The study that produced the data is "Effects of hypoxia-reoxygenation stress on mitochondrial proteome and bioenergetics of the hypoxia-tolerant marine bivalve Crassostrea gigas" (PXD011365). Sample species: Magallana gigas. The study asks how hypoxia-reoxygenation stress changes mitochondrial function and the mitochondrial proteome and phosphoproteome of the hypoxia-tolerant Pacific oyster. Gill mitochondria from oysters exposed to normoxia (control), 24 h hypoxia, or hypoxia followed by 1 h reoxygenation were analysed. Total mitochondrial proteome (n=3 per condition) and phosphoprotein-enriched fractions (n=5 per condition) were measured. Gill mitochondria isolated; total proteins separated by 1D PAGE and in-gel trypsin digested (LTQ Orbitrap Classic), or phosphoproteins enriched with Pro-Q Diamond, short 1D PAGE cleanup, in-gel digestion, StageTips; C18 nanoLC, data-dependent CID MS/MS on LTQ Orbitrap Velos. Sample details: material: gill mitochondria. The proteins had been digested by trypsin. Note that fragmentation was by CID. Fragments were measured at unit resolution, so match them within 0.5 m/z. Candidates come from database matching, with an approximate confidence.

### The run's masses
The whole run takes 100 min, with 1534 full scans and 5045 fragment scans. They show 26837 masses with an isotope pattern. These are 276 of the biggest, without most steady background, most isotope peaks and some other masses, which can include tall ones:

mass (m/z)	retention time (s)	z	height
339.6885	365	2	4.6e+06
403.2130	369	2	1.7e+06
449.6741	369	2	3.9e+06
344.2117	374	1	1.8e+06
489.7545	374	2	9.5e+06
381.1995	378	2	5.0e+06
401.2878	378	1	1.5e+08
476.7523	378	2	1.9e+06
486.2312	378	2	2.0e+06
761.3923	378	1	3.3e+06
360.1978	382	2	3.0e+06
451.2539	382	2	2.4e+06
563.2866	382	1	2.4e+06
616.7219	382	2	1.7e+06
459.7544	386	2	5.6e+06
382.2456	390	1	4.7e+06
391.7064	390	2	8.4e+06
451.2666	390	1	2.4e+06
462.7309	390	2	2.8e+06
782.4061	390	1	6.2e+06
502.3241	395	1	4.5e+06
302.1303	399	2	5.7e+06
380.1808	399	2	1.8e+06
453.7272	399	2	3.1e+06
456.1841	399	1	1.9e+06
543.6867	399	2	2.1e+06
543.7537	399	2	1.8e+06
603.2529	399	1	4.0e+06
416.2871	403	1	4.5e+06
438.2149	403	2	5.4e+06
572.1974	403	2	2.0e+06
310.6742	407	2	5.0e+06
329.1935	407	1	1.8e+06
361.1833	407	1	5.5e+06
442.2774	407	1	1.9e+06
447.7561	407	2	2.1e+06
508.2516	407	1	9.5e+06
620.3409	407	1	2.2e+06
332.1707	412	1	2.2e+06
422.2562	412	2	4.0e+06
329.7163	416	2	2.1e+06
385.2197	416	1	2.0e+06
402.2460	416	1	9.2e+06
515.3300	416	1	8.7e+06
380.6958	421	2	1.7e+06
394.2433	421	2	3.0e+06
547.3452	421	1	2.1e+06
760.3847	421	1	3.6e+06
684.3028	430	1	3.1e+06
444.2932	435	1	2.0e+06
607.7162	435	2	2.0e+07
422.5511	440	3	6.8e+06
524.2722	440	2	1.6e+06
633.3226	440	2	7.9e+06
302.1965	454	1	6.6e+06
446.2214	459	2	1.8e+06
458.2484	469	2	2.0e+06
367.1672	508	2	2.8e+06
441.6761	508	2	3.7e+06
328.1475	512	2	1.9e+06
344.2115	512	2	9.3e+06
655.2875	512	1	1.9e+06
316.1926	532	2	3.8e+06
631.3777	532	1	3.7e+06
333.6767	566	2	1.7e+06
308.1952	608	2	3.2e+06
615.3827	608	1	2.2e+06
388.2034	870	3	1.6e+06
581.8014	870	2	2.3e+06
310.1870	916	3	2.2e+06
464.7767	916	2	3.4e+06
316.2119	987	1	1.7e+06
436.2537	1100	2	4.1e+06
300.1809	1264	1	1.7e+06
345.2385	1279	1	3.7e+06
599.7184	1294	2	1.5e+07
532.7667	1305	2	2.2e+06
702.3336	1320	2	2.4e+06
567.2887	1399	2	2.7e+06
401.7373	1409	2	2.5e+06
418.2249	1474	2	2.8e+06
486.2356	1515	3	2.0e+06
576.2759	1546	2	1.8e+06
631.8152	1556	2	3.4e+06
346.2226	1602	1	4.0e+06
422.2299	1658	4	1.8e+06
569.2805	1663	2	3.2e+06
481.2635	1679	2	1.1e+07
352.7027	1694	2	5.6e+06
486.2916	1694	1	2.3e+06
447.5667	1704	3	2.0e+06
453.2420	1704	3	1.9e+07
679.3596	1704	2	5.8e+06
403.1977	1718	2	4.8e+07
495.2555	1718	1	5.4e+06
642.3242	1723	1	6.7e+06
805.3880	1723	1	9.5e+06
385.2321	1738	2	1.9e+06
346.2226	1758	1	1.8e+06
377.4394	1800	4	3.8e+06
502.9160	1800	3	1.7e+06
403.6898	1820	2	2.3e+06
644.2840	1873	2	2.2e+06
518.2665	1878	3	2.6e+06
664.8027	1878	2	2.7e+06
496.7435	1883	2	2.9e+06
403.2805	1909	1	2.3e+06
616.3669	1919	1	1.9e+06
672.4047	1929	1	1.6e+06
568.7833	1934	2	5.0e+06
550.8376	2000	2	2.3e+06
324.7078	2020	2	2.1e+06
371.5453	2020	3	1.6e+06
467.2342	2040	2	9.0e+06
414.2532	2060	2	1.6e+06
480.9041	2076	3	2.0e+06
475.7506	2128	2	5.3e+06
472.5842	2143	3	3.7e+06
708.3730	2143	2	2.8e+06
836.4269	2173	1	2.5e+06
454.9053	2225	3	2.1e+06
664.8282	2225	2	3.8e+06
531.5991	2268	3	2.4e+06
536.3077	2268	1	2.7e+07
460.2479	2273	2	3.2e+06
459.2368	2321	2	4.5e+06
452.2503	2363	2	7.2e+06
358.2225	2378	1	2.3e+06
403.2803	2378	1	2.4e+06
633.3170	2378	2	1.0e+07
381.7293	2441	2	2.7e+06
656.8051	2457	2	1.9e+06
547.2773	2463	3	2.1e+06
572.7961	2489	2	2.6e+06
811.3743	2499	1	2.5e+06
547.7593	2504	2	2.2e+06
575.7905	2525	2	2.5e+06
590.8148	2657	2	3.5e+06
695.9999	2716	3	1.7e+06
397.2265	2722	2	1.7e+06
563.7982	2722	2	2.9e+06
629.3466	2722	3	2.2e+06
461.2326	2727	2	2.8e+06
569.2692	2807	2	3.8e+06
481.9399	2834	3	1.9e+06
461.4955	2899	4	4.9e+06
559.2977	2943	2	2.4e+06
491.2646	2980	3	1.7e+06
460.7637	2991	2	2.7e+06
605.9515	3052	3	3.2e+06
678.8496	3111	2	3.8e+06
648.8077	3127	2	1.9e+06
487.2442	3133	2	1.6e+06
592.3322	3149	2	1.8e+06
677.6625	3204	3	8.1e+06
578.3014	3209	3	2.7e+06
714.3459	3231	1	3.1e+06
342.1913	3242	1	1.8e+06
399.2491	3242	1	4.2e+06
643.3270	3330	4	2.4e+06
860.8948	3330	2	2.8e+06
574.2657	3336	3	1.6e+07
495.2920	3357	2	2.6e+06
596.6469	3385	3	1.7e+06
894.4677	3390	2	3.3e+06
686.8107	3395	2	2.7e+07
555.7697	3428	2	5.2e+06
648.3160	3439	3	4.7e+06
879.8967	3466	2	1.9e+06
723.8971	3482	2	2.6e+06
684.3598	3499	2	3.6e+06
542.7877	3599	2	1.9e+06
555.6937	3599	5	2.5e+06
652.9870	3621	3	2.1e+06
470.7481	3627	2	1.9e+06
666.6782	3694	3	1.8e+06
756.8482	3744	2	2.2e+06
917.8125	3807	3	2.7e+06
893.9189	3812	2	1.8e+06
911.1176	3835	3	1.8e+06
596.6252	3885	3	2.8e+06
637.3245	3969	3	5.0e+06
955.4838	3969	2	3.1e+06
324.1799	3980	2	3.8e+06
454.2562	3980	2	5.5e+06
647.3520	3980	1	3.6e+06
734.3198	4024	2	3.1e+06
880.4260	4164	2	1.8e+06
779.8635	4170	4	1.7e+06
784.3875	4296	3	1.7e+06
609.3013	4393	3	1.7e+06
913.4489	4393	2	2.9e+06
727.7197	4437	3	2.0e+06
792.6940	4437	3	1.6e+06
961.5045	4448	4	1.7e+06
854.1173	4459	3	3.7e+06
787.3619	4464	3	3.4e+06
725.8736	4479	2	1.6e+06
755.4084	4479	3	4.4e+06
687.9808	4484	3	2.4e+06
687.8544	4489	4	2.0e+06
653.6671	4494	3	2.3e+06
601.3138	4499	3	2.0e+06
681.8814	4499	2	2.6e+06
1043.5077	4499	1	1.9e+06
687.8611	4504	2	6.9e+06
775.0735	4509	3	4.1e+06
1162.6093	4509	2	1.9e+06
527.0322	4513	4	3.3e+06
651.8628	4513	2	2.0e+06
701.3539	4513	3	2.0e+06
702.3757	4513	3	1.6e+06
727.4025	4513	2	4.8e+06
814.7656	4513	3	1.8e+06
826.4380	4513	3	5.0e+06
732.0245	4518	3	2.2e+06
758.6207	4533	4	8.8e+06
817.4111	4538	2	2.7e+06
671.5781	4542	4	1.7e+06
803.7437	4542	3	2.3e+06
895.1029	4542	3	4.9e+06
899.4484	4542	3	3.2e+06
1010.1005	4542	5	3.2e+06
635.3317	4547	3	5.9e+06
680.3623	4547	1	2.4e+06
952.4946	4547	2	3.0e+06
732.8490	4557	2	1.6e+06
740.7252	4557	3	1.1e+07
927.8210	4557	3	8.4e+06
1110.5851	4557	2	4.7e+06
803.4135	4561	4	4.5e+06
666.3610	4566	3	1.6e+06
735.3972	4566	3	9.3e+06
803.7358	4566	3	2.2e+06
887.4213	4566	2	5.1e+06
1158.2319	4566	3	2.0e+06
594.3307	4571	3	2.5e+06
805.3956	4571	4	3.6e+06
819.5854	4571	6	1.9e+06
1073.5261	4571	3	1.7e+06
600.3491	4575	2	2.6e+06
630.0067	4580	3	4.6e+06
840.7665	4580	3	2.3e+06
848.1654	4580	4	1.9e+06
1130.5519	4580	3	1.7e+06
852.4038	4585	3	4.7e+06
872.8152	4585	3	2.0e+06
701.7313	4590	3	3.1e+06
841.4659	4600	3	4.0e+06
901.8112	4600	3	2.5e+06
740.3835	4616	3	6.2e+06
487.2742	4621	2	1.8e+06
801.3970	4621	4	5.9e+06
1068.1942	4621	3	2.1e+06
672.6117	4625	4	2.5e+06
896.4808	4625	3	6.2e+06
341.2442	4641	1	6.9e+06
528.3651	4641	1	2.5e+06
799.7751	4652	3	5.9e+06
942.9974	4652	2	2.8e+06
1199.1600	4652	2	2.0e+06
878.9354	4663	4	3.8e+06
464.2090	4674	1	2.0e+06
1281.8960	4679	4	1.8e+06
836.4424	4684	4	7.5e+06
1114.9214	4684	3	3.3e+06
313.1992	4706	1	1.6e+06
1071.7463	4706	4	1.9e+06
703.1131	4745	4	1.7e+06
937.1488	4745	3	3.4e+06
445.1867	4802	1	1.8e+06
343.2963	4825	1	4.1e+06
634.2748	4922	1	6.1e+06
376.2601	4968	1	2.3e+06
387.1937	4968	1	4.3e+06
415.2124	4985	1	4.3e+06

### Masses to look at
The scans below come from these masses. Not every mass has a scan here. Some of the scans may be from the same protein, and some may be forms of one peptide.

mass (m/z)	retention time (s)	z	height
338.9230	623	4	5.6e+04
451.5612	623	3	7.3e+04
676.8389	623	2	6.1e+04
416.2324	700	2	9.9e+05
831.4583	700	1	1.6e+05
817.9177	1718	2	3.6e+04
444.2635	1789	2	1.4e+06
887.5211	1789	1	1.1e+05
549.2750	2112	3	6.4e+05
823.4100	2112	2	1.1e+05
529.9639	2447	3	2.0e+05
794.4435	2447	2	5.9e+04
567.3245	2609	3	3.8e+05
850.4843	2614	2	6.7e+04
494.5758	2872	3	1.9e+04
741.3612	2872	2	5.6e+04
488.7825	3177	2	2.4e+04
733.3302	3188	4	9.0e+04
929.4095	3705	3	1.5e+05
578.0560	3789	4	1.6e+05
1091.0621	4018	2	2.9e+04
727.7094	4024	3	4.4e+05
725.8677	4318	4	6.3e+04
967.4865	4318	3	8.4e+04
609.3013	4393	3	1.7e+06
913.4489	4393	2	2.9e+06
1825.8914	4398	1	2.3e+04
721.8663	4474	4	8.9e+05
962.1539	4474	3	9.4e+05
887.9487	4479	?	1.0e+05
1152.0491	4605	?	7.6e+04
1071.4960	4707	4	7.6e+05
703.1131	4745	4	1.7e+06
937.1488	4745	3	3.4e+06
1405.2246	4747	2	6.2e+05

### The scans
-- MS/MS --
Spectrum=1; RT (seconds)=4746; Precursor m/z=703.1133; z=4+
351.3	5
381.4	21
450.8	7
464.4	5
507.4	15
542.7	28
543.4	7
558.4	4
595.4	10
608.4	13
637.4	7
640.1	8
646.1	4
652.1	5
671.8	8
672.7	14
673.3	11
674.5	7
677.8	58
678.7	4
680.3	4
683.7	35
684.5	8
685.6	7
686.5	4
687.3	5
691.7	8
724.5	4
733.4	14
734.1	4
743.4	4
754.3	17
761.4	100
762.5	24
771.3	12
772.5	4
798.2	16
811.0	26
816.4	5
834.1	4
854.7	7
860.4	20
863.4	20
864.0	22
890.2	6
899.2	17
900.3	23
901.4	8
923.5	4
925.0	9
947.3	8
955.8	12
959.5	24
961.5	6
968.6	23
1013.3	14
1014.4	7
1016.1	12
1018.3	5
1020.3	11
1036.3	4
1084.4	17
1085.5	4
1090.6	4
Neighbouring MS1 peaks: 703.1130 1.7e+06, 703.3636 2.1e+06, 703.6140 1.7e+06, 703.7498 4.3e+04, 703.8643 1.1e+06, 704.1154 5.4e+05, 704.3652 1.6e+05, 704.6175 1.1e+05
Marked peaks: {"464.4": "y4", "761.4": "y7", "381.4": "y7++", "961.5": "y9", "1090.6": "y10", "595.4": "y11++", "652.1": "y12++", "733.4": "y13++", "798.2": "y14++", "863.4": "y15++", "899.2": "y16++", "955.8": "y17++", "1020.3": "y18++", "771.3": "b7", "900.3": "b8", "1013.3": "b9", "1084.4": "b10", "672.7": "b12++", "811.0": "b14++", "860.4": "b15++", "925.0": "b16++", "968.6": "b17++", "959.5": "b17-H2O++", "1016.1": "b18-H2O++", "754.3": "b13++ or b7-NH3", "762.5": "y7 isotope", "901.4": "b8 isotope", "1014.4": "b9 isotope", "1085.5": "b10 isotope"}
Peptide call: VDVDENVEIAMEYLVESLPTVIGFK
Match probability: 99%
Also possible: none found
Protein: Uncharacterized protein (CGI_10010194, K1QSA3, Magallana gigas)

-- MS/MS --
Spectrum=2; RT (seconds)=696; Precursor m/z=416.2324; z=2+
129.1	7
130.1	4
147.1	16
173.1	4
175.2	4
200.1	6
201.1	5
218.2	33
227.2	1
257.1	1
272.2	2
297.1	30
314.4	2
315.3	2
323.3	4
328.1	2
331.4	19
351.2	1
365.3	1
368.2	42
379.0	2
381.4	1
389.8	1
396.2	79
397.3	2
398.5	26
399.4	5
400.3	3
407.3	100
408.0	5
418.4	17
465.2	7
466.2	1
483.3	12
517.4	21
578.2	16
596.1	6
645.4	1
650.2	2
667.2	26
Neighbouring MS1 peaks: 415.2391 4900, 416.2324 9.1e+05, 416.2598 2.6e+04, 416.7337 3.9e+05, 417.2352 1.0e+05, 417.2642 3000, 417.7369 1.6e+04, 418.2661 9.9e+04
Marked peaks: {"147.1": "y1", "218.2": "y2", "331.4": "y3", "418.4": "y4", "517.4": "y5", "323.3": "y6++", "129.1": "y1-H2O", "200.1": "y2-H2O", "297.1": "b3-H2O", "396.2": "b4-H2O", "483.3": "b5-H2O", "407.3": "precursor-H2O++"}
Peptide call: EGQVSLAK
Match probability: 99%
Also possible: none found
Protein: Uncharacterized protein (CGI_10010194, K1QSA3, Magallana gigas)

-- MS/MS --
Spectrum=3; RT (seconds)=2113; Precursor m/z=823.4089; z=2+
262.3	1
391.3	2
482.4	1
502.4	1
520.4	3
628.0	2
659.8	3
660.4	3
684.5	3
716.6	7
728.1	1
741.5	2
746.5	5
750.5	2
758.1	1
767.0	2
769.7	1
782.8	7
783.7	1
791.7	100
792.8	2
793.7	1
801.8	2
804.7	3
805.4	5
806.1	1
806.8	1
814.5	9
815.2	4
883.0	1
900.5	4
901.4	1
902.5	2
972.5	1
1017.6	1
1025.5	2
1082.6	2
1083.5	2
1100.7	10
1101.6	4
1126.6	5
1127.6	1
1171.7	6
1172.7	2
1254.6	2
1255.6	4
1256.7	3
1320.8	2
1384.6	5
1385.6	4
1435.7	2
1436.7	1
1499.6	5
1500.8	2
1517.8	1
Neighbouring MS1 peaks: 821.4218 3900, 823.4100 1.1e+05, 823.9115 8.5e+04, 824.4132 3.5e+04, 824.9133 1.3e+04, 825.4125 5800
Marked peaks: {"520.4": "y4", "746.5": "y6", "1100.7": "y9", "1171.7": "y10", "659.8": "y11++", "900.5": "b8", "1126.6": "b10", "1255.6": "b11", "1384.6": "b12", "1499.6": "b13", "1082.6": "y9-H2O", "814.5": "precursor-H2O++", "901.4": "b8 isotope", "1101.6": "y9 isotope", "1127.6": "b10 isotope", "1172.7": "y10 isotope", "1256.7": "b11 isotope", "1385.6": "b12 isotope", "1500.8": "b13 isotope"}
Peptide call: LTIM(+15.99)APTRPEEEDK
Match probability: 99%
Also possible: none found
Protein: Heat shock protein beta-1 (CGI_10017582, K1R1K6, Magallana gigas)

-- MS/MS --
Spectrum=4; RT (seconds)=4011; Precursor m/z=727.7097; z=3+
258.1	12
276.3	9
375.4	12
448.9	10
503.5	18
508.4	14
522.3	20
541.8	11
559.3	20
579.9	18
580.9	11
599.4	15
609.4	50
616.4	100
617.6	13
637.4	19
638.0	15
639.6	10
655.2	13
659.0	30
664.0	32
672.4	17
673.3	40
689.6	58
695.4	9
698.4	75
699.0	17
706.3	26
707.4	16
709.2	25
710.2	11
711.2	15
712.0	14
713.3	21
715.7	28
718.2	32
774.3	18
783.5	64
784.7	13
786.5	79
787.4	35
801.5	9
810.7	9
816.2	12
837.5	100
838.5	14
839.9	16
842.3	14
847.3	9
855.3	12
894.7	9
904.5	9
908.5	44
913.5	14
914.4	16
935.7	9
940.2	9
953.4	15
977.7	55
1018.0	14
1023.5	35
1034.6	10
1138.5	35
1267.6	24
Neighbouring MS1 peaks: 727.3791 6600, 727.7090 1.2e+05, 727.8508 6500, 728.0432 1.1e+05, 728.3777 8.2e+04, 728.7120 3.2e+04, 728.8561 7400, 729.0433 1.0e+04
Marked peaks: {"276.3": "y2", "522.3": "y4", "609.4": "y5", "837.5": "y7", "908.5": "y8", "1023.5": "y9", "1138.5": "y10", "1267.6": "y11", "698.4": "y12++", "783.5": "y14++", "839.9": "y15++", "913.5": "y16++", "977.7": "y17++", "1034.6": "y18++", "616.4": "b5", "786.5": "b7", "579.9": "b10++", "637.4": "b11++", "953.4": "b17++", "1018.0": "b18++", "258.1": "y2-H2O", "664.0": "b12-H2O++", "673.3": "b6 or b12++", "787.4": "b7 isotope", "838.5": "y7 isotope"}
Peptide call: INKFIGLQEDDAIDSFVEK
Match probability: 99%
Also possible: none found
Protein: Uncharacterized protein (CGI_10010194, K1QSA3, Magallana gigas)

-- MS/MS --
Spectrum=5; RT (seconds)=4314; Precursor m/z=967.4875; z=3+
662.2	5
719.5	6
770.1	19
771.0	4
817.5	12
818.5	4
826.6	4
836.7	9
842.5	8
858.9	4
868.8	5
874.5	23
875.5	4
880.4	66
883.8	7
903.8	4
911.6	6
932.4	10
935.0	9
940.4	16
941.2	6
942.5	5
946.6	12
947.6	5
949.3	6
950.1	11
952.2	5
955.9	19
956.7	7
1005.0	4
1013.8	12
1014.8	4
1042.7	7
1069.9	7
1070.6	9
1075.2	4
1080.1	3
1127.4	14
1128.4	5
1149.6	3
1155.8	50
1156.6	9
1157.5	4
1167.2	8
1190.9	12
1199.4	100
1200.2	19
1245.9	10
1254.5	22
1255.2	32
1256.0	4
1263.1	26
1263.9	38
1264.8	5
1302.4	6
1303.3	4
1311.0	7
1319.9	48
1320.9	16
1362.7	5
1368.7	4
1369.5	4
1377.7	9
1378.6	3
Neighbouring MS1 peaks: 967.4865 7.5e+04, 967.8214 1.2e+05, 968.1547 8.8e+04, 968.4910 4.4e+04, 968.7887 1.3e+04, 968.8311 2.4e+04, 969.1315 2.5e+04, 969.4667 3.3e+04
Marked peaks: {"817.5": "y7", "932.4": "y8", "719.5": "y12++", "770.1": "y13++", "826.6": "y14++", "940.4": "y16++", "1013.8": "y17++", "1127.4": "y19++", "1155.8": "y20++", "1199.4": "y21++", "1263.1": "y22++", "1319.9": "y23++", "880.4": "y23+++", "1362.7": "b12", "911.6": "b16++", "1042.7": "b18++", "1377.7": "b24++", "1255.2": "b22-H2O++", "818.5": "y7 isotope"}
Peptide call: VYLQSGNLM(+15.99)LNITDKDFDSNLENLK
Match probability: 99%
Also possible: none found
Protein: Prohibitin (A0A8W8K2D6, Magallana gigas)

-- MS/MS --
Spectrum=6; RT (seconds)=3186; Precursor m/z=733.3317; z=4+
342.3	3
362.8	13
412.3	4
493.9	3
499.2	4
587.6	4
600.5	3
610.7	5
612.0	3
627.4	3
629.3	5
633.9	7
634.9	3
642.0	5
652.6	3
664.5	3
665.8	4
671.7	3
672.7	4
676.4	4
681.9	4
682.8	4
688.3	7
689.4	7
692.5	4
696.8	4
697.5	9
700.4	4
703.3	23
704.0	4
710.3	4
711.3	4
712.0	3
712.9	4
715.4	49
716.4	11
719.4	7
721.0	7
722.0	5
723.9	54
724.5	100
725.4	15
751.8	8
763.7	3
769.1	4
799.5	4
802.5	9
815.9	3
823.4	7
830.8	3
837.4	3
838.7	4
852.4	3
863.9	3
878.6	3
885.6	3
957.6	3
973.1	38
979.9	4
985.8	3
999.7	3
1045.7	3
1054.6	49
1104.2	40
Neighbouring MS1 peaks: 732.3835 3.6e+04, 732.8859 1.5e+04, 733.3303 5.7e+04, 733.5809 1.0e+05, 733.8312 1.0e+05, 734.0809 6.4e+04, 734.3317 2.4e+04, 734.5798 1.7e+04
Marked peaks: {"724.5": "y6", "362.8": "y6++", "823.4": "y7", "802.5": "b13++", "973.1": "b16++", "1054.6": "b17++", "703.3": "b17+++", "1104.2": "b18++", "697.5": "b17-H2O+++ or b17-NH3+++", "725.4": "y6 isotope"}
Peptide call: KWM(+15.99)MEHEENLSATPDEYVPYSTTR
Match probability: 50%
Also possible: KWMM(+15.99)EHEENLSATPDEYVPYSTTR, 40%
Same sequence; the site is what is uncertain.
Protein: NADH dehydrogenase [ubiquinone] 1 alpha subcomplex subunit 12 (CGI_10012715, K1QUC2, Magallana gigas)

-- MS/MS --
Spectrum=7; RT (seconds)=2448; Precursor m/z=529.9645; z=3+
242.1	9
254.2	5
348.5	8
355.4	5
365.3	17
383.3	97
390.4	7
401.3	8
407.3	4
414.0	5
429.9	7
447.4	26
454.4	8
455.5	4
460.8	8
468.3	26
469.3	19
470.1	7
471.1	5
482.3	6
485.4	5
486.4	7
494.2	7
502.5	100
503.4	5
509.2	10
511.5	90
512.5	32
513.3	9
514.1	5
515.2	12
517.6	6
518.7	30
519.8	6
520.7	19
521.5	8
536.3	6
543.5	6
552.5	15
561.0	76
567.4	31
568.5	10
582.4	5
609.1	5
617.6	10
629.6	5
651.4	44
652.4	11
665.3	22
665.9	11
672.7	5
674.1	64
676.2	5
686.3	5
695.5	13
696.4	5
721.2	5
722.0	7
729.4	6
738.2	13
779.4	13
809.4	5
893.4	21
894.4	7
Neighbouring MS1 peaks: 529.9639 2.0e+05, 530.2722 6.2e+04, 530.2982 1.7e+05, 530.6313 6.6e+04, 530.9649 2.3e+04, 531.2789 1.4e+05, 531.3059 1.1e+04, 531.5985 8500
Marked peaks: {"407.3": "y3", "536.3": "y4", "651.4": "y5", "779.4": "y6", "893.4": "y7", "447.4": "y7++", "511.5": "y8++", "561.0": "y9++", "617.6": "y10++", "674.1": "y11++", "738.2": "y12++", "242.1": "b2", "355.4": "b3", "468.3": "b4", "567.4": "b5", "695.5": "b6", "568.5": "b5 isotope", "652.4": "y5 isotope", "696.4": "b6 isotope", "894.4": "y7 isotope"}
Peptide call: IKLLVQNQDEM(+15.99)LK
Match probability: 99%
Also possible: none found
Protein: ADP/ATP translocase (CGI_10025401, K1R0Y9, Magallana gigas)

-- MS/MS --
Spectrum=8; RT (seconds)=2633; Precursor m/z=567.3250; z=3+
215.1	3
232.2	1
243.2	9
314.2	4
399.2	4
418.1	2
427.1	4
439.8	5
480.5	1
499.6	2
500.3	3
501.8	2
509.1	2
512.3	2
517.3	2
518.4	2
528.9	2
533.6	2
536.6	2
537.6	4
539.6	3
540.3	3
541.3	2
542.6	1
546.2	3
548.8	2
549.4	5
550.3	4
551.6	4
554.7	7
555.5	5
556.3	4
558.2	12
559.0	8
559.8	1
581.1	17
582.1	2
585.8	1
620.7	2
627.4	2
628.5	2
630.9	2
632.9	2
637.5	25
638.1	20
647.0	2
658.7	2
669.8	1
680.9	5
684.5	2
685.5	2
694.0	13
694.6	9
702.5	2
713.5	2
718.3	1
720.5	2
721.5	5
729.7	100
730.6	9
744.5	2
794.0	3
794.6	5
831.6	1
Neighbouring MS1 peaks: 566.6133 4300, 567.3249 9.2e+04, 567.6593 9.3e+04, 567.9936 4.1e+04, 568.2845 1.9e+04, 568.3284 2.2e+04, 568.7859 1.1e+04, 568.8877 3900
Marked peaks: {"702.5": "y7", "581.1": "y11++", "637.5": "y12++", "694.0": "y13++", "729.7": "y14++", "794.0": "y15++", "243.2": "b2", "540.3": "b5", "215.1": "a2"}
Peptide call: LEAIISNKEGQVSLAK
Match probability: 99%
Also possible: none found
Protein: Uncharacterized protein (CGI_10010194, K1QSA3, Magallana gigas)

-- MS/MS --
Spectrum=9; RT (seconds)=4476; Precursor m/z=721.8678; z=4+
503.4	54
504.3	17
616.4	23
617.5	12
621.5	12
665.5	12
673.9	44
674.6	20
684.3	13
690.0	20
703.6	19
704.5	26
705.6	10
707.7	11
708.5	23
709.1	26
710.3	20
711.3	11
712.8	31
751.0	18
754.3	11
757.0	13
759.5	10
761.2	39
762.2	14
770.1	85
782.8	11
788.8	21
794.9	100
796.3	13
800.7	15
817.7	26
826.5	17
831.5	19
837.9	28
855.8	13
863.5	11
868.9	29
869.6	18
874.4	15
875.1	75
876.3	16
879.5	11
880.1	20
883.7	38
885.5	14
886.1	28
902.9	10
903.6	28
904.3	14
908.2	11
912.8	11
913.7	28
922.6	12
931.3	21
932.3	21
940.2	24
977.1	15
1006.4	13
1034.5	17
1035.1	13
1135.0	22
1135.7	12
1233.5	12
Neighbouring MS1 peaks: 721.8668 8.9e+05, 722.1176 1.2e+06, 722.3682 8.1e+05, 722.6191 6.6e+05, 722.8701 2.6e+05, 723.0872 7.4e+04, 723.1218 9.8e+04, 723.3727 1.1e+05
Relative to scan 5, this peptide measures about 16.00 Da lighter. Shared peaks include scan 5's y13++, y14++ and y16++. Shifted by that mass, divided by the ion's charge: scan 5's b16++ to 903.6, b18++ to 1034.5, y23+++ to 875.1.
Marked peaks: {"503.4": "y4", "616.4": "y5", "770.1": "y13++", "826.5": "y14++", "883.7": "y15++", "940.2": "y16++", "875.1": "y23+++", "1006.4": "b9", "673.9": "b12++", "903.6": "b16++", "977.1": "b17++", "1034.5": "b18++", "1135.0": "b20++", "617.5": "y5 isotope"}
Peptide call: VYLQSGNLMLNITDKDFDSNLENLK
Match probability: 99%
Also possible: none found
Protein: Prohibitin (A0A8W8K2D6, Magallana gigas)

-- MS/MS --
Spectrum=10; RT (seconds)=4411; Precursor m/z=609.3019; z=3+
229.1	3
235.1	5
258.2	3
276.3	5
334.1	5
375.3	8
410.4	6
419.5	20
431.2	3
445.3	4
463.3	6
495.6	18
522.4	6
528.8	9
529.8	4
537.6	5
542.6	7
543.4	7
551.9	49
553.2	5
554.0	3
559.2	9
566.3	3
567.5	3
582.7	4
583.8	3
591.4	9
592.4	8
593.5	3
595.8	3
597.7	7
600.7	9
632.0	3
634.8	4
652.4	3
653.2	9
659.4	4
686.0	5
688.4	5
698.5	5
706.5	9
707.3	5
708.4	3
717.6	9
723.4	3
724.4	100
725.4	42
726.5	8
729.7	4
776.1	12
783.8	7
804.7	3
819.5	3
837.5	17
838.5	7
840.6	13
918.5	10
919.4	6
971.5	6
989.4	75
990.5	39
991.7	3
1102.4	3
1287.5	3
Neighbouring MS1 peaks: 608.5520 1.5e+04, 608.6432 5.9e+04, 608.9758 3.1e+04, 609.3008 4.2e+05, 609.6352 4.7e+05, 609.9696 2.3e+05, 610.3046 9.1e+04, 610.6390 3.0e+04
Relative to scan 4, this peptide measures about 355.22 Da lighter. The peaks in common include that scan's y2, y4, y7 and y12++. Moved by the same mass, divided by the ion's charge: that scan's b7 to 431.2 (b4 here), b17++ to 776.1 (b14++ here), b18++ to 840.6 (b15++ here).
Marked peaks: {"276.3": "y2", "375.3": "y3", "522.4": "y4", "724.4": "y6", "837.5": "y7", "419.5": "y7++", "698.5": "y12++", "431.2": "b4", "559.2": "b5", "688.4": "b6", "918.5": "b8", "989.4": "b9", "495.6": "b9++", "551.9": "b10++", "653.2": "b12++", "776.1": "b14++", "840.6": "b15++", "258.2": "y2-H2O", "591.4": "y5-H2O", "706.5": "y6-H2O", "819.5": "y7-H2O", "971.5": "b9-H2O", "717.6": "b13-H2O++", "707.3": "y6-H2O isotope", "725.4": "y6 isotope", "838.5": "y7 isotope", "919.4": "b8 isotope", "990.5": "b9 isotope"}
Peptide call: FIGLQEDDAIDSFVEK
Match probability: 99%
Also possible: none found
Protein: Uncharacterized protein (CGI_10010194, K1QSA3, Magallana gigas)

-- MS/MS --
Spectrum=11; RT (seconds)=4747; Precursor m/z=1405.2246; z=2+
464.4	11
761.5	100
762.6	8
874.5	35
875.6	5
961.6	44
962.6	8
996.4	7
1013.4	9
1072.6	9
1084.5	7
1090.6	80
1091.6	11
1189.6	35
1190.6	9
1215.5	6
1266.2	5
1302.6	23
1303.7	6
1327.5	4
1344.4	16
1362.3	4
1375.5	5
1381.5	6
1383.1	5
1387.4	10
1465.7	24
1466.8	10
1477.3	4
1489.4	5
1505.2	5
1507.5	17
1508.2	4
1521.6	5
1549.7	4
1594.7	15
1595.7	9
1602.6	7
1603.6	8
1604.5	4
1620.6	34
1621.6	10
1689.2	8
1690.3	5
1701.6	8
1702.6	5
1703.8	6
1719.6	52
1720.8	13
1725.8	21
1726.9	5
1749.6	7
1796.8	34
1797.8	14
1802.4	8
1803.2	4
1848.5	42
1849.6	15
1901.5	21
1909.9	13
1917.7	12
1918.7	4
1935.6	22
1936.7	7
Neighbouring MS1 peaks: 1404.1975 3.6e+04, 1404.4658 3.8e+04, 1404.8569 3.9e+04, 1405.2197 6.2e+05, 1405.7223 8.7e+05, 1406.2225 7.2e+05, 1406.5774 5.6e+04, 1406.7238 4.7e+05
The same neutral mass as scan 1, in a different charge state and at about the same time. Recurring here: scan 1's b9, b10, y4, y7, y9 and y10.
Marked peaks: {"464.4": "y4", "761.5": "y7", "874.5": "y8", "961.6": "y9", "1090.6": "y10", "1189.6": "y11", "1302.6": "y12", "1465.7": "y13", "1594.7": "y14", "1725.8": "y15", "1796.8": "y16", "1909.9": "y17", "1013.4": "b9", "1084.5": "b10", "1215.5": "b11", "1344.4": "b12", "1507.5": "b13", "1620.6": "b14", "1719.6": "b15", "1848.5": "b16", "1935.6": "b17", "1072.6": "y10-H2O", "996.4": "b9-NH3", "1327.5": "b12-NH3", "1489.4": "b13-H2O", "1602.6": "b14-H2O", "1701.6": "b15-H2O", "1917.7": "b17-H2O", "762.6": "y7 isotope", "875.6": "y8 isotope", "962.6": "y9 isotope", "1091.6": "y10 isotope", "1190.6": "y11 isotope", "1303.7": "y12 isotope", "1466.8": "y13 isotope", "1595.7": "y14 isotope", "1621.6": "b14 isotope", "1726.9": "y15 isotope", "1797.8": "y16 isotope", "1849.6": "b16 isotope", "1936.7": "b17 isotope"}
Peptide call: VDVDENVEIAMEYLVESLPTVIGFK
Match probability: 90%
Also possible: none found
Protein: Uncharacterized protein (CGI_10010194, K1QSA3, Magallana gigas)

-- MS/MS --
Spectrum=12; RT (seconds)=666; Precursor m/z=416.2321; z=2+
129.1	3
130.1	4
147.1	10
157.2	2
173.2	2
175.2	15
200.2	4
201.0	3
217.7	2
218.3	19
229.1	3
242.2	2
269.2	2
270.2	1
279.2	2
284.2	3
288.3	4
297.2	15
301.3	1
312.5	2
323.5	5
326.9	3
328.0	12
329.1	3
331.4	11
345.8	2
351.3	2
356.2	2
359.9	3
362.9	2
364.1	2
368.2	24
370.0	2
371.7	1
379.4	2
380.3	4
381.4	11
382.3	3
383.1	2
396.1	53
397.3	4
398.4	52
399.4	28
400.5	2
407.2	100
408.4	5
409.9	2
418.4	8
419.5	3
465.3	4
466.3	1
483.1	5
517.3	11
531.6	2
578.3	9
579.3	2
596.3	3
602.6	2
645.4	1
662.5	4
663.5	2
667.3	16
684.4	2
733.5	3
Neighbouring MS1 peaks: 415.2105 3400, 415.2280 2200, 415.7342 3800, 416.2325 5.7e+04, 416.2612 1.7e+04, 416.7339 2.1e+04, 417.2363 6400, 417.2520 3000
The same precursor as scan 2. Shared peaks include that scan's y1, y2, y3, y4 and y5.
Marked peaks: {"147.1": "y1", "218.3": "y2", "331.4": "y3", "418.4": "y4", "517.3": "y5", "129.1": "y1-H2O", "130.1": "y1-NH3", "200.2": "y2-H2O", "297.2": "b3-H2O", "596.3": "b6-H2O", "667.3": "b7-H2O", "407.2": "precursor-H2O++", "419.5": "y4 isotope"}
Peptide call: EGQVSLAK
Match probability: 99%
Also possible: none found
Protein: Uncharacterized protein (CGI_10010194, K1QSA3, Magallana gigas)

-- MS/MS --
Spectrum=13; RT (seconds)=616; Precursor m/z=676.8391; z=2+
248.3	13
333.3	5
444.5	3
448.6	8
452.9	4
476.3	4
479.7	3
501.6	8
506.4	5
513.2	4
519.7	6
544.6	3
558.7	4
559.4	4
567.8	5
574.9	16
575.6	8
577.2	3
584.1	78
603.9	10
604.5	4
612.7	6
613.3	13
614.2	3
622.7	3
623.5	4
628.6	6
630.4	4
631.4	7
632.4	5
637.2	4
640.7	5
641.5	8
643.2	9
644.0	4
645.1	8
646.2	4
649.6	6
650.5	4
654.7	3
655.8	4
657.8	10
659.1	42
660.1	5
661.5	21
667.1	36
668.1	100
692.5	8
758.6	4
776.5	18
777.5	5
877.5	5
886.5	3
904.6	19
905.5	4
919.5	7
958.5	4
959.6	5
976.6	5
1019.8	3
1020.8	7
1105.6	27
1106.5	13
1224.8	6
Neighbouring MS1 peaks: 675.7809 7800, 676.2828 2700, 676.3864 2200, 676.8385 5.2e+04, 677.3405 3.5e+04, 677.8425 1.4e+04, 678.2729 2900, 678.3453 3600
Marked peaks: {"248.3": "y2", "476.3": "y4", "604.5": "y5", "661.5": "y6", "776.5": "y7", "904.6": "y8", "452.9": "y8++", "584.1": "y10++", "641.5": "y11++", "692.5": "b6", "877.5": "b8", "976.6": "b9", "1105.6": "b10", "603.9": "b11++", "758.6": "y7-H2O", "886.5": "y8-H2O", "574.9": "y10-H2O++", "559.4": "b5-H2O", "958.5": "b9-H2O", "668.1": "precursor-H2O++", "777.5": "y7 isotope", "905.5": "y8 isotope", "1106.5": "b10 isotope"}
Peptide call: ADFDKDGKVETK
Match probability: 99%
Also possible: none found
Protein: Uncharacterized protein (A0A8W8M449, Magallana gigas)

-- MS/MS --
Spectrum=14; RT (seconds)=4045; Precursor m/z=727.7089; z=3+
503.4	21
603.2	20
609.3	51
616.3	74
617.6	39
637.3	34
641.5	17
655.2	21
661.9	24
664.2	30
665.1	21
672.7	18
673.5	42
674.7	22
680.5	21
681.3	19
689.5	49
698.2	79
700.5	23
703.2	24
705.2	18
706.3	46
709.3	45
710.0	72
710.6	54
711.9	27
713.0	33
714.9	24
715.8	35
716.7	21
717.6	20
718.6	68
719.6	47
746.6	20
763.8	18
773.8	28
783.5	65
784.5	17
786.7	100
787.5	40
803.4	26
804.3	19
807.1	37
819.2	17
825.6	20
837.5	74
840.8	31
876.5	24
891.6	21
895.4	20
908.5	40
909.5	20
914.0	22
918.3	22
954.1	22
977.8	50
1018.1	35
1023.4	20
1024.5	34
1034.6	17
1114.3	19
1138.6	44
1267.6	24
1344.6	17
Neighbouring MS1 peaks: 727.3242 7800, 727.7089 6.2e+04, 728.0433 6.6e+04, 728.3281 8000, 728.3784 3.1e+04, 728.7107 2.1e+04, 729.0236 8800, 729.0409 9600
Same precursor as scan 4. The peaks in common include scan 4's y8, y9, y10, y11, y12++, y14++, y17++ and y18++.
Marked peaks: {"609.3": "y5", "837.5": "y7", "908.5": "y8", "1023.4": "y9", "1138.6": "y10", "1267.6": "y11", "698.2": "y12++", "783.5": "y14++", "977.8": "y17++", "1034.6": "y18++", "503.4": "b4", "616.3": "b5", "673.5": "b6", "786.7": "b7", "637.3": "b11++", "1344.6": "b12", "1018.1": "b18++", "674.7": "b6 isotope", "787.5": "b7 isotope", "909.5": "y8 isotope"}
Peptide call: INKFIGLQEDDAIDSFVEK
Match probability: 99%
Also possible: none found
Protein: Uncharacterized protein (CGI_10010194, K1QSA3, Magallana gigas)

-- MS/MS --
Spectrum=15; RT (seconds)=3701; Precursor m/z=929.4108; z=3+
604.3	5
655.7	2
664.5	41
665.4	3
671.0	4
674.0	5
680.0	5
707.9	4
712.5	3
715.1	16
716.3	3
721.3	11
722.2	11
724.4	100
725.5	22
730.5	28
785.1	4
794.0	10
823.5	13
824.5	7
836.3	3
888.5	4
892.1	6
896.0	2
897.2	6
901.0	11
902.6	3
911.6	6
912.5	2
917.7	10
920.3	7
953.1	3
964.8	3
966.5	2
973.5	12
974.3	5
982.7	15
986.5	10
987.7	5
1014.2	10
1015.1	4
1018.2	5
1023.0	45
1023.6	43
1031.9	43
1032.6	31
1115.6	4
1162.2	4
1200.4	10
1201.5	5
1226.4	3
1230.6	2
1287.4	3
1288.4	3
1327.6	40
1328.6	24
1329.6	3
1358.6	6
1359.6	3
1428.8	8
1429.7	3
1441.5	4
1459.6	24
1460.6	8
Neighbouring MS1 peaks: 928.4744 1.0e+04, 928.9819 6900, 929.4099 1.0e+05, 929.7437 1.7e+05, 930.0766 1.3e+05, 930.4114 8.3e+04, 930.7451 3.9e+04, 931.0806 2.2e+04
Marked peaks: {"724.4": "y6", "823.5": "y7", "986.5": "y8", "1115.6": "y9", "1230.6": "y10", "1327.6": "y11", "664.5": "y11++", "1428.8": "y12", "794.0": "y14++", "1200.4": "b9", "1287.4": "b10", "1358.6": "b11", "680.0": "b11++", "1459.6": "b12", "730.5": "b12++", "901.0": "b15++", "982.7": "b16++", "1031.9": "b17++", "1162.2": "b19++", "721.3": "b12-H2O++", "1023.0": "b17-H2O++", "715.1": "y12++ or b5", "973.5": "b7 or b16-H2O++", "725.5": "y6 isotope", "824.5": "y7 isotope", "987.7": "y8 isotope", "1201.5": "b9 isotope", "1288.4": "b10 isotope", "1328.6": "y11 isotope", "1359.6": "b11 isotope", "1429.7": "y12 isotope", "1460.6": "b12 isotope"}
Peptide call: WMMEHEENLSATPDEYVPYSTTR
Match probability: 99%
Also possible: none found
Protein: NADH dehydrogenase [ubiquinone] 1 alpha subcomplex subunit 12 (CGI_10012715, K1QUC2, Magallana gigas)

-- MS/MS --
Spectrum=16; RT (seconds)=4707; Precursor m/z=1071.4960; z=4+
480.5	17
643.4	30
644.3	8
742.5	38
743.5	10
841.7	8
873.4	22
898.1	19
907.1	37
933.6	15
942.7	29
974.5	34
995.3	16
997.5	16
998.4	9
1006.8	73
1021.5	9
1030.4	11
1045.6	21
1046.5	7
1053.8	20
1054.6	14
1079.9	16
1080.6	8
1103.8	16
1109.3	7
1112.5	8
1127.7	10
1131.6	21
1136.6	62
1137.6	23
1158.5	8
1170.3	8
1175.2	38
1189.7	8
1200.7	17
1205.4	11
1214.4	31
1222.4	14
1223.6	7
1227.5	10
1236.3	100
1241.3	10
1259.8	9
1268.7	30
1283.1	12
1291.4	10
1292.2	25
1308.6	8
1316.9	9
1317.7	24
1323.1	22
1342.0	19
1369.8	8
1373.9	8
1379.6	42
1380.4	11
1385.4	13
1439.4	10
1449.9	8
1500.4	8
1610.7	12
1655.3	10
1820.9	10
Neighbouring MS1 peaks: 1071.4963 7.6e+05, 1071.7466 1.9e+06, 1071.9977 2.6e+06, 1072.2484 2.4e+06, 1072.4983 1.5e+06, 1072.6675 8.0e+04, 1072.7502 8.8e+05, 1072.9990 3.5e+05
Marked peaks: {"480.5": "y4", "643.4": "y5", "742.5": "y6", "873.4": "y7", "974.5": "y8", "1045.6": "y9", "1158.5": "y10", "1259.8": "y11", "907.1": "y15++", "942.7": "y16++", "1006.8": "y17++", "1112.5": "y19++", "1292.2": "y22++", "1449.9": "y25++", "995.3": "b9", "1109.3": "b10", "1030.4": "b18++", "1079.9": "b19++", "1136.6": "b20++", "1200.7": "b21++", "1236.3": "b22++", "1317.7": "b23++", "1439.4": "b25++", "1655.3": "b29++", "1820.9": "b32++", "1103.8": "y19-H2O++", "1283.1": "y22-H2O++", "1205.4": "b11-NH3", "1021.5": "b18-H2O++", "1127.7": "b20-H2O++", "1308.6": "b23-H2O++", "1610.7": "b28-H2O++", "644.3": "y5 isotope", "743.5": "y6 isotope", "1046.5": "y9 isotope"}
Peptide call: NNMTGAENYNLYDSIDDEVLQAYNEFTLATMVYYGLK
Match probability: 99%
Also possible: none found
Protein: F-ATPase gamma subunit (A0A8W8LM86, Magallana gigas)

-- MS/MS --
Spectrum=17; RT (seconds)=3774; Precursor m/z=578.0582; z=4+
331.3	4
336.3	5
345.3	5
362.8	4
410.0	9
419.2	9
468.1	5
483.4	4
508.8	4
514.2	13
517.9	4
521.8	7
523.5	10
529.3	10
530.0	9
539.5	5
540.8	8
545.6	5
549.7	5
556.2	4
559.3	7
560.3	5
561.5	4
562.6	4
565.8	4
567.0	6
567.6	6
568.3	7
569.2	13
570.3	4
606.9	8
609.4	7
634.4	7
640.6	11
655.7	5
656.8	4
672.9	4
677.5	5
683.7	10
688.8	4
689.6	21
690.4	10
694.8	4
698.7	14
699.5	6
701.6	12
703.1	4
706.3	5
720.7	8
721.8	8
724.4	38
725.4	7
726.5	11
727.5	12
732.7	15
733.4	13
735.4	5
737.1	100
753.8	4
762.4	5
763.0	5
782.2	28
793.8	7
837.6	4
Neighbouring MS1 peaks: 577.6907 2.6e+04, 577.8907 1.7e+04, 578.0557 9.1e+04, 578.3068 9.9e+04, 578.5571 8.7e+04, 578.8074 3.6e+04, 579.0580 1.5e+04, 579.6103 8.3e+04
Against scan 4, this peptide measures about 128.10 Da heavier. The peaks in common include scan 4's y5 and y12++. Moved by the same mass, divided by the ion's charge: that scan's b11++ to 701.6 (b12++ here).
Marked peaks: {"609.4": "y5", "724.4": "y6", "419.2": "y7++", "698.7": "y12++", "701.6": "b12++", "737.1": "b13++", "726.5": "b6-H2O", "727.5": "b6-NH3", "725.4": "y6 isotope"}
Peptide call: KINKFIGLQEDDAIDSFVEK
Match probability: 90%
Also possible: none found
Protein: Uncharacterized protein (CGI_10010194, K1QSA3, Magallana gigas)

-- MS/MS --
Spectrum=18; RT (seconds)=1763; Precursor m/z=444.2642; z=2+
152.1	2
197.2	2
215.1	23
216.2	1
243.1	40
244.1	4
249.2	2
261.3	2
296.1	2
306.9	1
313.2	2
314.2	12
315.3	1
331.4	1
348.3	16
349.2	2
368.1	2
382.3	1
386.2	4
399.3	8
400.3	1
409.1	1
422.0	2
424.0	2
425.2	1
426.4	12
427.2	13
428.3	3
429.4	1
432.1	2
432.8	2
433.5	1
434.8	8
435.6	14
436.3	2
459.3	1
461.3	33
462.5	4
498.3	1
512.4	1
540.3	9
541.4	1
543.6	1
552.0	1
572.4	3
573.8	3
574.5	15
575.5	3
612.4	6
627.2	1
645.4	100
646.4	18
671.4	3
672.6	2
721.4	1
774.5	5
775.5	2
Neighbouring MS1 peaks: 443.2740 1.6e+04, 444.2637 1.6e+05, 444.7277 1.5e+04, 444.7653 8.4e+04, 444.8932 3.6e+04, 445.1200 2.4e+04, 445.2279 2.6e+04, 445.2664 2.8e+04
Marked peaks: {"261.3": "y2", "348.3": "y3", "461.3": "y4", "574.5": "y5", "645.4": "y6", "774.5": "y7", "243.1": "b2", "314.2": "b3", "427.2": "b4", "540.3": "b5", "215.1": "a2", "399.3": "a4", "435.6": "precursor-H2O++", "428.3": "b4 isotope", "462.5": "y4 isotope", "541.4": "b5 isotope", "575.5": "y5 isotope", "646.4": "y6 isotope", "775.5": "y7 isotope"}
Peptide call: LEAIISNK
Match probability: 99%
Also possible: none found
Protein: Uncharacterized protein (CGI_10010194, K1QSA3, Magallana gigas)

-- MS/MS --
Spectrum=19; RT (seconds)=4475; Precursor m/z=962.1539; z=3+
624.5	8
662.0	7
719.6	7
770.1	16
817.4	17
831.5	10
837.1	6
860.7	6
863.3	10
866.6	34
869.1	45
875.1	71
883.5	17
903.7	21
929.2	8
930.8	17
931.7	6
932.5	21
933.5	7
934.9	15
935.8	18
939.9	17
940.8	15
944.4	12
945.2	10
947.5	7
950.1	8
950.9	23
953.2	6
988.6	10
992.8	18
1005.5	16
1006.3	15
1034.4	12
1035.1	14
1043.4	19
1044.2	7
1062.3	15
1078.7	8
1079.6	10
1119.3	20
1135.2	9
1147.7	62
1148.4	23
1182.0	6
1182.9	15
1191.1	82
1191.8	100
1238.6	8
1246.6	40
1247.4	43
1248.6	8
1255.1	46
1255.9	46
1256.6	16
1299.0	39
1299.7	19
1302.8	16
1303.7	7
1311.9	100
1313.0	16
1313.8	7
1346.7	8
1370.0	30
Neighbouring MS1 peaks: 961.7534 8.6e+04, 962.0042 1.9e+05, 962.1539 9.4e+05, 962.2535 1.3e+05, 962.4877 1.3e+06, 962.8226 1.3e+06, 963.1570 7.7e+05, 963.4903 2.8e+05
Same neutral mass as scan 9, at another charge and at about the same time. Recurring here: scan 9's b9, b16++, b18++, b20++, y13++, y15++ and y16++.
Marked peaks: {"932.5": "y8", "1079.6": "y9", "662.0": "y11++", "719.6": "y12++", "770.1": "y13++", "883.5": "y15++", "939.9": "y16++", "1005.5": "y17++", "1147.7": "y20++", "1191.1": "y21++", "1255.1": "y22++", "1311.9": "y23++", "929.2": "y24+++", "1006.3": "b9", "1346.7": "b12", "903.7": "b16++", "1034.4": "b18++", "1135.2": "b20++", "1191.8": "b21++", "1255.9": "b22++", "1370.0": "b24++", "1182.0": "y21-H2O++", "817.4": "y7 or y14-H2O++", "1062.3": "y18++ or y9-NH3", "1119.3": "y19++ or b10", "933.5": "y8 isotope"}
Peptide call: VYLQSGNLMLNITDKDFDSNLENLK
Match probability: 99%
Also possible: none found
Protein: Prohibitin (A0A8W8K2D6, Magallana gigas)

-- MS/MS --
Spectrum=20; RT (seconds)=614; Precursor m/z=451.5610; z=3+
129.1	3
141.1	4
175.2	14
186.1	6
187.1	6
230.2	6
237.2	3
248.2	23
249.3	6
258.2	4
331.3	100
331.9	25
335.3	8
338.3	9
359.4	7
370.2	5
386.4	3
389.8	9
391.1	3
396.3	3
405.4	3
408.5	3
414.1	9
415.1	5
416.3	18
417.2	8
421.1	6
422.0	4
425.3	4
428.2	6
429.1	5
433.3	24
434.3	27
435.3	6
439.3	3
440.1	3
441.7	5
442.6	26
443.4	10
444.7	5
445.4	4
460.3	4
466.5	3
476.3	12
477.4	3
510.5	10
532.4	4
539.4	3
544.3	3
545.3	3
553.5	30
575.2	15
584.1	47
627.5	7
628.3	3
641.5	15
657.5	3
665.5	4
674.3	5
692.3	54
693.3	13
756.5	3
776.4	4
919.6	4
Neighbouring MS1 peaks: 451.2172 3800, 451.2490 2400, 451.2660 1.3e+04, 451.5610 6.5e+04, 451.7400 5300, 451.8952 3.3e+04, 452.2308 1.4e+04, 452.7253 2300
Same neutral mass as scan 13, at another charge and at about the same time. Shared peaks include that scan's b6, y2, y4, y7, y10++ and y11++.
Marked peaks: {"248.2": "y2", "476.3": "y4", "331.3": "y6++", "776.4": "y7", "510.5": "y9++", "584.1": "y10++", "389.8": "y10+++", "641.5": "y11++", "187.1": "b2", "692.3": "b6", "439.3": "b8++", "553.5": "b10++", "129.1": "y1-H2O", "230.2": "y2-H2O", "477.4": "y4 isotope", "693.3": "b6 isotope"}
Peptide call: ADFDKDGKVETK
Match probability: 99%
Also possible: none found
Protein: Uncharacterized protein (A0A8W8M449, Magallana gigas)

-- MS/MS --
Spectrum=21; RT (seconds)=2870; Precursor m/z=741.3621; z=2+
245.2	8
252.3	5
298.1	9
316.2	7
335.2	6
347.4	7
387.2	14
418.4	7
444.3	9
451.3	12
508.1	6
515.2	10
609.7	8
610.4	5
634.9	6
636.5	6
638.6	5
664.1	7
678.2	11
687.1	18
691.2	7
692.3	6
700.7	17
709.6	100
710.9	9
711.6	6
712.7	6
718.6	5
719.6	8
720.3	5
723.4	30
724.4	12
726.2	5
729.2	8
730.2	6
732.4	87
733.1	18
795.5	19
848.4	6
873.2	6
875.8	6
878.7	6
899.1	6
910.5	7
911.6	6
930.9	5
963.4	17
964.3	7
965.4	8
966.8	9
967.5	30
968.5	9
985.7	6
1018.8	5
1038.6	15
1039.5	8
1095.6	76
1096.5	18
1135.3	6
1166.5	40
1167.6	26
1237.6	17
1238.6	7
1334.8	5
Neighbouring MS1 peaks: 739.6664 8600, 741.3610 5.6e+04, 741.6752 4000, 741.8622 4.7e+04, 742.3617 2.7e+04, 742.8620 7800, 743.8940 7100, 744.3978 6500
Marked peaks: {"347.4": "y3", "418.4": "y4", "795.5": "y7", "910.5": "y8", "967.5": "y9", "1038.6": "y10", "1095.6": "y11", "1166.5": "y12", "1237.6": "y13", "1334.8": "y14", "245.2": "b2", "316.2": "b3", "387.2": "b4", "444.3": "b5", "515.2": "b6", "687.1": "b8", "965.4": "b10", "1135.3": "b12", "298.1": "b3-H2O", "732.4": "precursor-H2O++", "968.5": "y9 isotope", "1039.5": "y10 isotope", "1096.5": "y11 isotope", "1167.6": "y12 isotope", "1238.6": "y13 isotope"}
Peptide call: M(+15.99)PAAGAGDMFVATVK
Match probability: 99%
Also possible: none found
Protein: Large ribosomal subunit protein uL14 (CGI_10024065, K1QFN1, Magallana gigas)

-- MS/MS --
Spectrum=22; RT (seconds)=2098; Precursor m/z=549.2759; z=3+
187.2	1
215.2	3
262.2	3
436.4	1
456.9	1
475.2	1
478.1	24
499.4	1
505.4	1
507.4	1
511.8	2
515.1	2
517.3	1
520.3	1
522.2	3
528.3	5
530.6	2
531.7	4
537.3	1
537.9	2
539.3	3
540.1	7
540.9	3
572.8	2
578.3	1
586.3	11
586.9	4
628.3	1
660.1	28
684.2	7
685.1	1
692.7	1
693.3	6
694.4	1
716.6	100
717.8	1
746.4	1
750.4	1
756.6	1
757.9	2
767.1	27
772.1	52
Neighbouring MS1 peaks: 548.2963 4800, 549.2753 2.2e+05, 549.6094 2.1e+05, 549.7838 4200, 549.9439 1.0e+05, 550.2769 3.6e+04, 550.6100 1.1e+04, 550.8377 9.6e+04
Marked peaks: {"262.2": "y2", "586.3": "y10++", "660.1": "y11++", "716.6": "y12++", "478.1": "y12+++", "767.1": "y13++", "215.2": "b2", "528.3": "b5-H2O"}
Peptide call: LTIM(+15.99)APTRPEEEDK
Match probability: 99%
Also possible: none found
Protein: Heat shock protein beta-1 (CGI_10017582, K1R1K6, Magallana gigas)

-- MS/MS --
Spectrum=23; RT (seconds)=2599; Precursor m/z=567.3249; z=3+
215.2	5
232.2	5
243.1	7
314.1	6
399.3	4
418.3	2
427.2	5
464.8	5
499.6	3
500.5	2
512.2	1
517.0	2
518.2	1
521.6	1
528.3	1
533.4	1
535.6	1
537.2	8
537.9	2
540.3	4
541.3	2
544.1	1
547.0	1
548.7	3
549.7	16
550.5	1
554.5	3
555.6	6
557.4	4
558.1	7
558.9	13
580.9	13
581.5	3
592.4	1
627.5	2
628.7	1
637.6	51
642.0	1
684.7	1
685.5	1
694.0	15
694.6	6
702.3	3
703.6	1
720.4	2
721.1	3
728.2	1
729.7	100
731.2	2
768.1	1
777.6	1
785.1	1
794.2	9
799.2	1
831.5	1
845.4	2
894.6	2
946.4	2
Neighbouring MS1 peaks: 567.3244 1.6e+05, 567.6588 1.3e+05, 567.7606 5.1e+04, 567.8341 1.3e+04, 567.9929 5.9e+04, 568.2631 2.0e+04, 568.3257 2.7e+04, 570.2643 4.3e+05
Same precursor as scan 8. Shared peaks include that scan's b2, b5, y7, y11++, y12++, y13++, y14++ and y15++.
Marked peaks: {"702.3": "y7", "537.2": "y10++", "580.9": "y11++", "637.6": "y12++", "694.0": "y13++", "729.7": "y14++", "794.2": "y15++", "243.1": "b2", "427.2": "b4", "540.3": "b5", "399.3": "a4", "541.3": "b5 isotope"}
Peptide call: LEAIISNKEGQVSLAK
Match probability: 99%
Also possible: none found
Protein: Uncharacterized protein (CGI_10010194, K1QSA3, Magallana gigas)

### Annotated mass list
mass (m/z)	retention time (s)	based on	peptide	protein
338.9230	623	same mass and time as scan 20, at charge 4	ADFDKDGKVETK	Uncharacterized protein (A0A8W8M449)
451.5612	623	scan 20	ADFDKDGKVETK	Uncharacterized protein (A0A8W8M449)
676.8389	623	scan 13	ADFDKDGKVETK	Uncharacterized protein (A0A8W8M449)
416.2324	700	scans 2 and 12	EGQVSLAK	Uncharacterized protein (K1QSA3)
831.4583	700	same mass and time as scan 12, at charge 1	EGQVSLAK	Uncharacterized protein (K1QSA3)
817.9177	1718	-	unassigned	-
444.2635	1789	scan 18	LEAIISNK	Uncharacterized protein (K1QSA3)
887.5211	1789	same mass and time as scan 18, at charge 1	LEAIISNK	Uncharacterized protein (K1QSA3)
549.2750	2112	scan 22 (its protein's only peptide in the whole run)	LTIM(+15.99)APTRPEEEDK	Heat shock protein beta-1 (K1R1K6) (rests on one peptide)
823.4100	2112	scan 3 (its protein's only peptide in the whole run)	LTIM(+15.99)APTRPEEEDK	Heat shock protein beta-1 (K1R1K6) (rests on one peptide)
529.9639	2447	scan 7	IKLLVQNQDEM(+15.99)LK	ADP/ATP translocase (K1R0Y9)
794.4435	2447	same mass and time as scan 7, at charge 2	IKLLVQNQDEM(+15.99)LK	ADP/ATP translocase (K1R0Y9)
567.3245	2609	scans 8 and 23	LEAIISNKEGQVSLAK	Uncharacterized protein (K1QSA3)
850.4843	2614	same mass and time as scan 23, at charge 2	LEAIISNKEGQVSLAK	Uncharacterized protein (K1QSA3)
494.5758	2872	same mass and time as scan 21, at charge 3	M(+15.99)PAAGAGDMFVATVK	Large ribosomal subunit protein uL14 (K1QFN1)
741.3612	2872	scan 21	M(+15.99)PAAGAGDMFVATVK	Large ribosomal subunit protein uL14 (K1QFN1)
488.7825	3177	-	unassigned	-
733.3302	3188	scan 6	KWM(+15.99)MEHEENLSATPDEYVPYSTTR (site uncertain)	NADH dehydrogenase [ubiquinone] 1 alpha subcomplex subunit 12 (K1QUC2)
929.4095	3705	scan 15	WMMEHEENLSATPDEYVPYSTTR	NADH dehydrogenase [ubiquinone] 1 alpha subcomplex subunit 12 (K1QUC2)
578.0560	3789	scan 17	KINKFIGLQEDDAIDSFVEK	Uncharacterized protein (K1QSA3)
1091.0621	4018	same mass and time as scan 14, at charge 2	INKFIGLQEDDAIDSFVEK	Uncharacterized protein (K1QSA3)
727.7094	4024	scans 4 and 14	INKFIGLQEDDAIDSFVEK	Uncharacterized protein (K1QSA3)
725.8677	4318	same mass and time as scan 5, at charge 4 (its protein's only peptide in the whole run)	VYLQSGNLM(+15.99)LNITDKDFDSNLENLK	Prohibitin (A0A8W8K2D6) (rests on one peptide)
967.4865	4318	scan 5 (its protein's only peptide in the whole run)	VYLQSGNLM(+15.99)LNITDKDFDSNLENLK	Prohibitin (A0A8W8K2D6) (rests on one peptide)
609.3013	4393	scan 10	FIGLQEDDAIDSFVEK	Uncharacterized protein (K1QSA3)
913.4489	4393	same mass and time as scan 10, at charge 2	FIGLQEDDAIDSFVEK	Uncharacterized protein (K1QSA3)
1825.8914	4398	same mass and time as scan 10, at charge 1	FIGLQEDDAIDSFVEK	Uncharacterized protein (K1QSA3)
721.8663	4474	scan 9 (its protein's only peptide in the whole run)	VYLQSGNLMLNITDKDFDSNLENLK	Prohibitin (A0A8W8K2D6) (rests on one peptide)
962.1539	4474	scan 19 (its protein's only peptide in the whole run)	VYLQSGNLMLNITDKDFDSNLENLK	Prohibitin (A0A8W8K2D6) (rests on one peptide)
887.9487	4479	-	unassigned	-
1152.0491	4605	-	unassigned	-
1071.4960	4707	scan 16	NNMTGAENYNLYDSIDDEVLQAYNEFTLATMVYYGLK	F-ATPase gamma subunit (A0A8W8LM86)
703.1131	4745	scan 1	VDVDENVEIAMEYLVESLPTVIGFK	Uncharacterized protein (K1QSA3)
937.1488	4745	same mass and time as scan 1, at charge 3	VDVDENVEIAMEYLVESLPTVIGFK	Uncharacterized protein (K1QSA3)
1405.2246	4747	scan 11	VDVDENVEIAMEYLVESLPTVIGFK	Uncharacterized protein (K1QSA3)

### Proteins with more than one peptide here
- Scans 1, 2, 4, 8, 10, 11, 12, 14, 17, 18 and 23: 7 peptides of Uncharacterized protein (CGI_10010194, K1QSA3, Magallana gigas). These scans cover residues 599-639 and 643-662 of its 665 residues.
- Scans 6 and 15: 2 peptides of NADH dehydrogenase [ubiquinone] 1 alpha subcomplex subunit 12 (CGI_10012715, K1QUC2, Magallana gigas). These scans cover residues 124-147 of its 159 residues.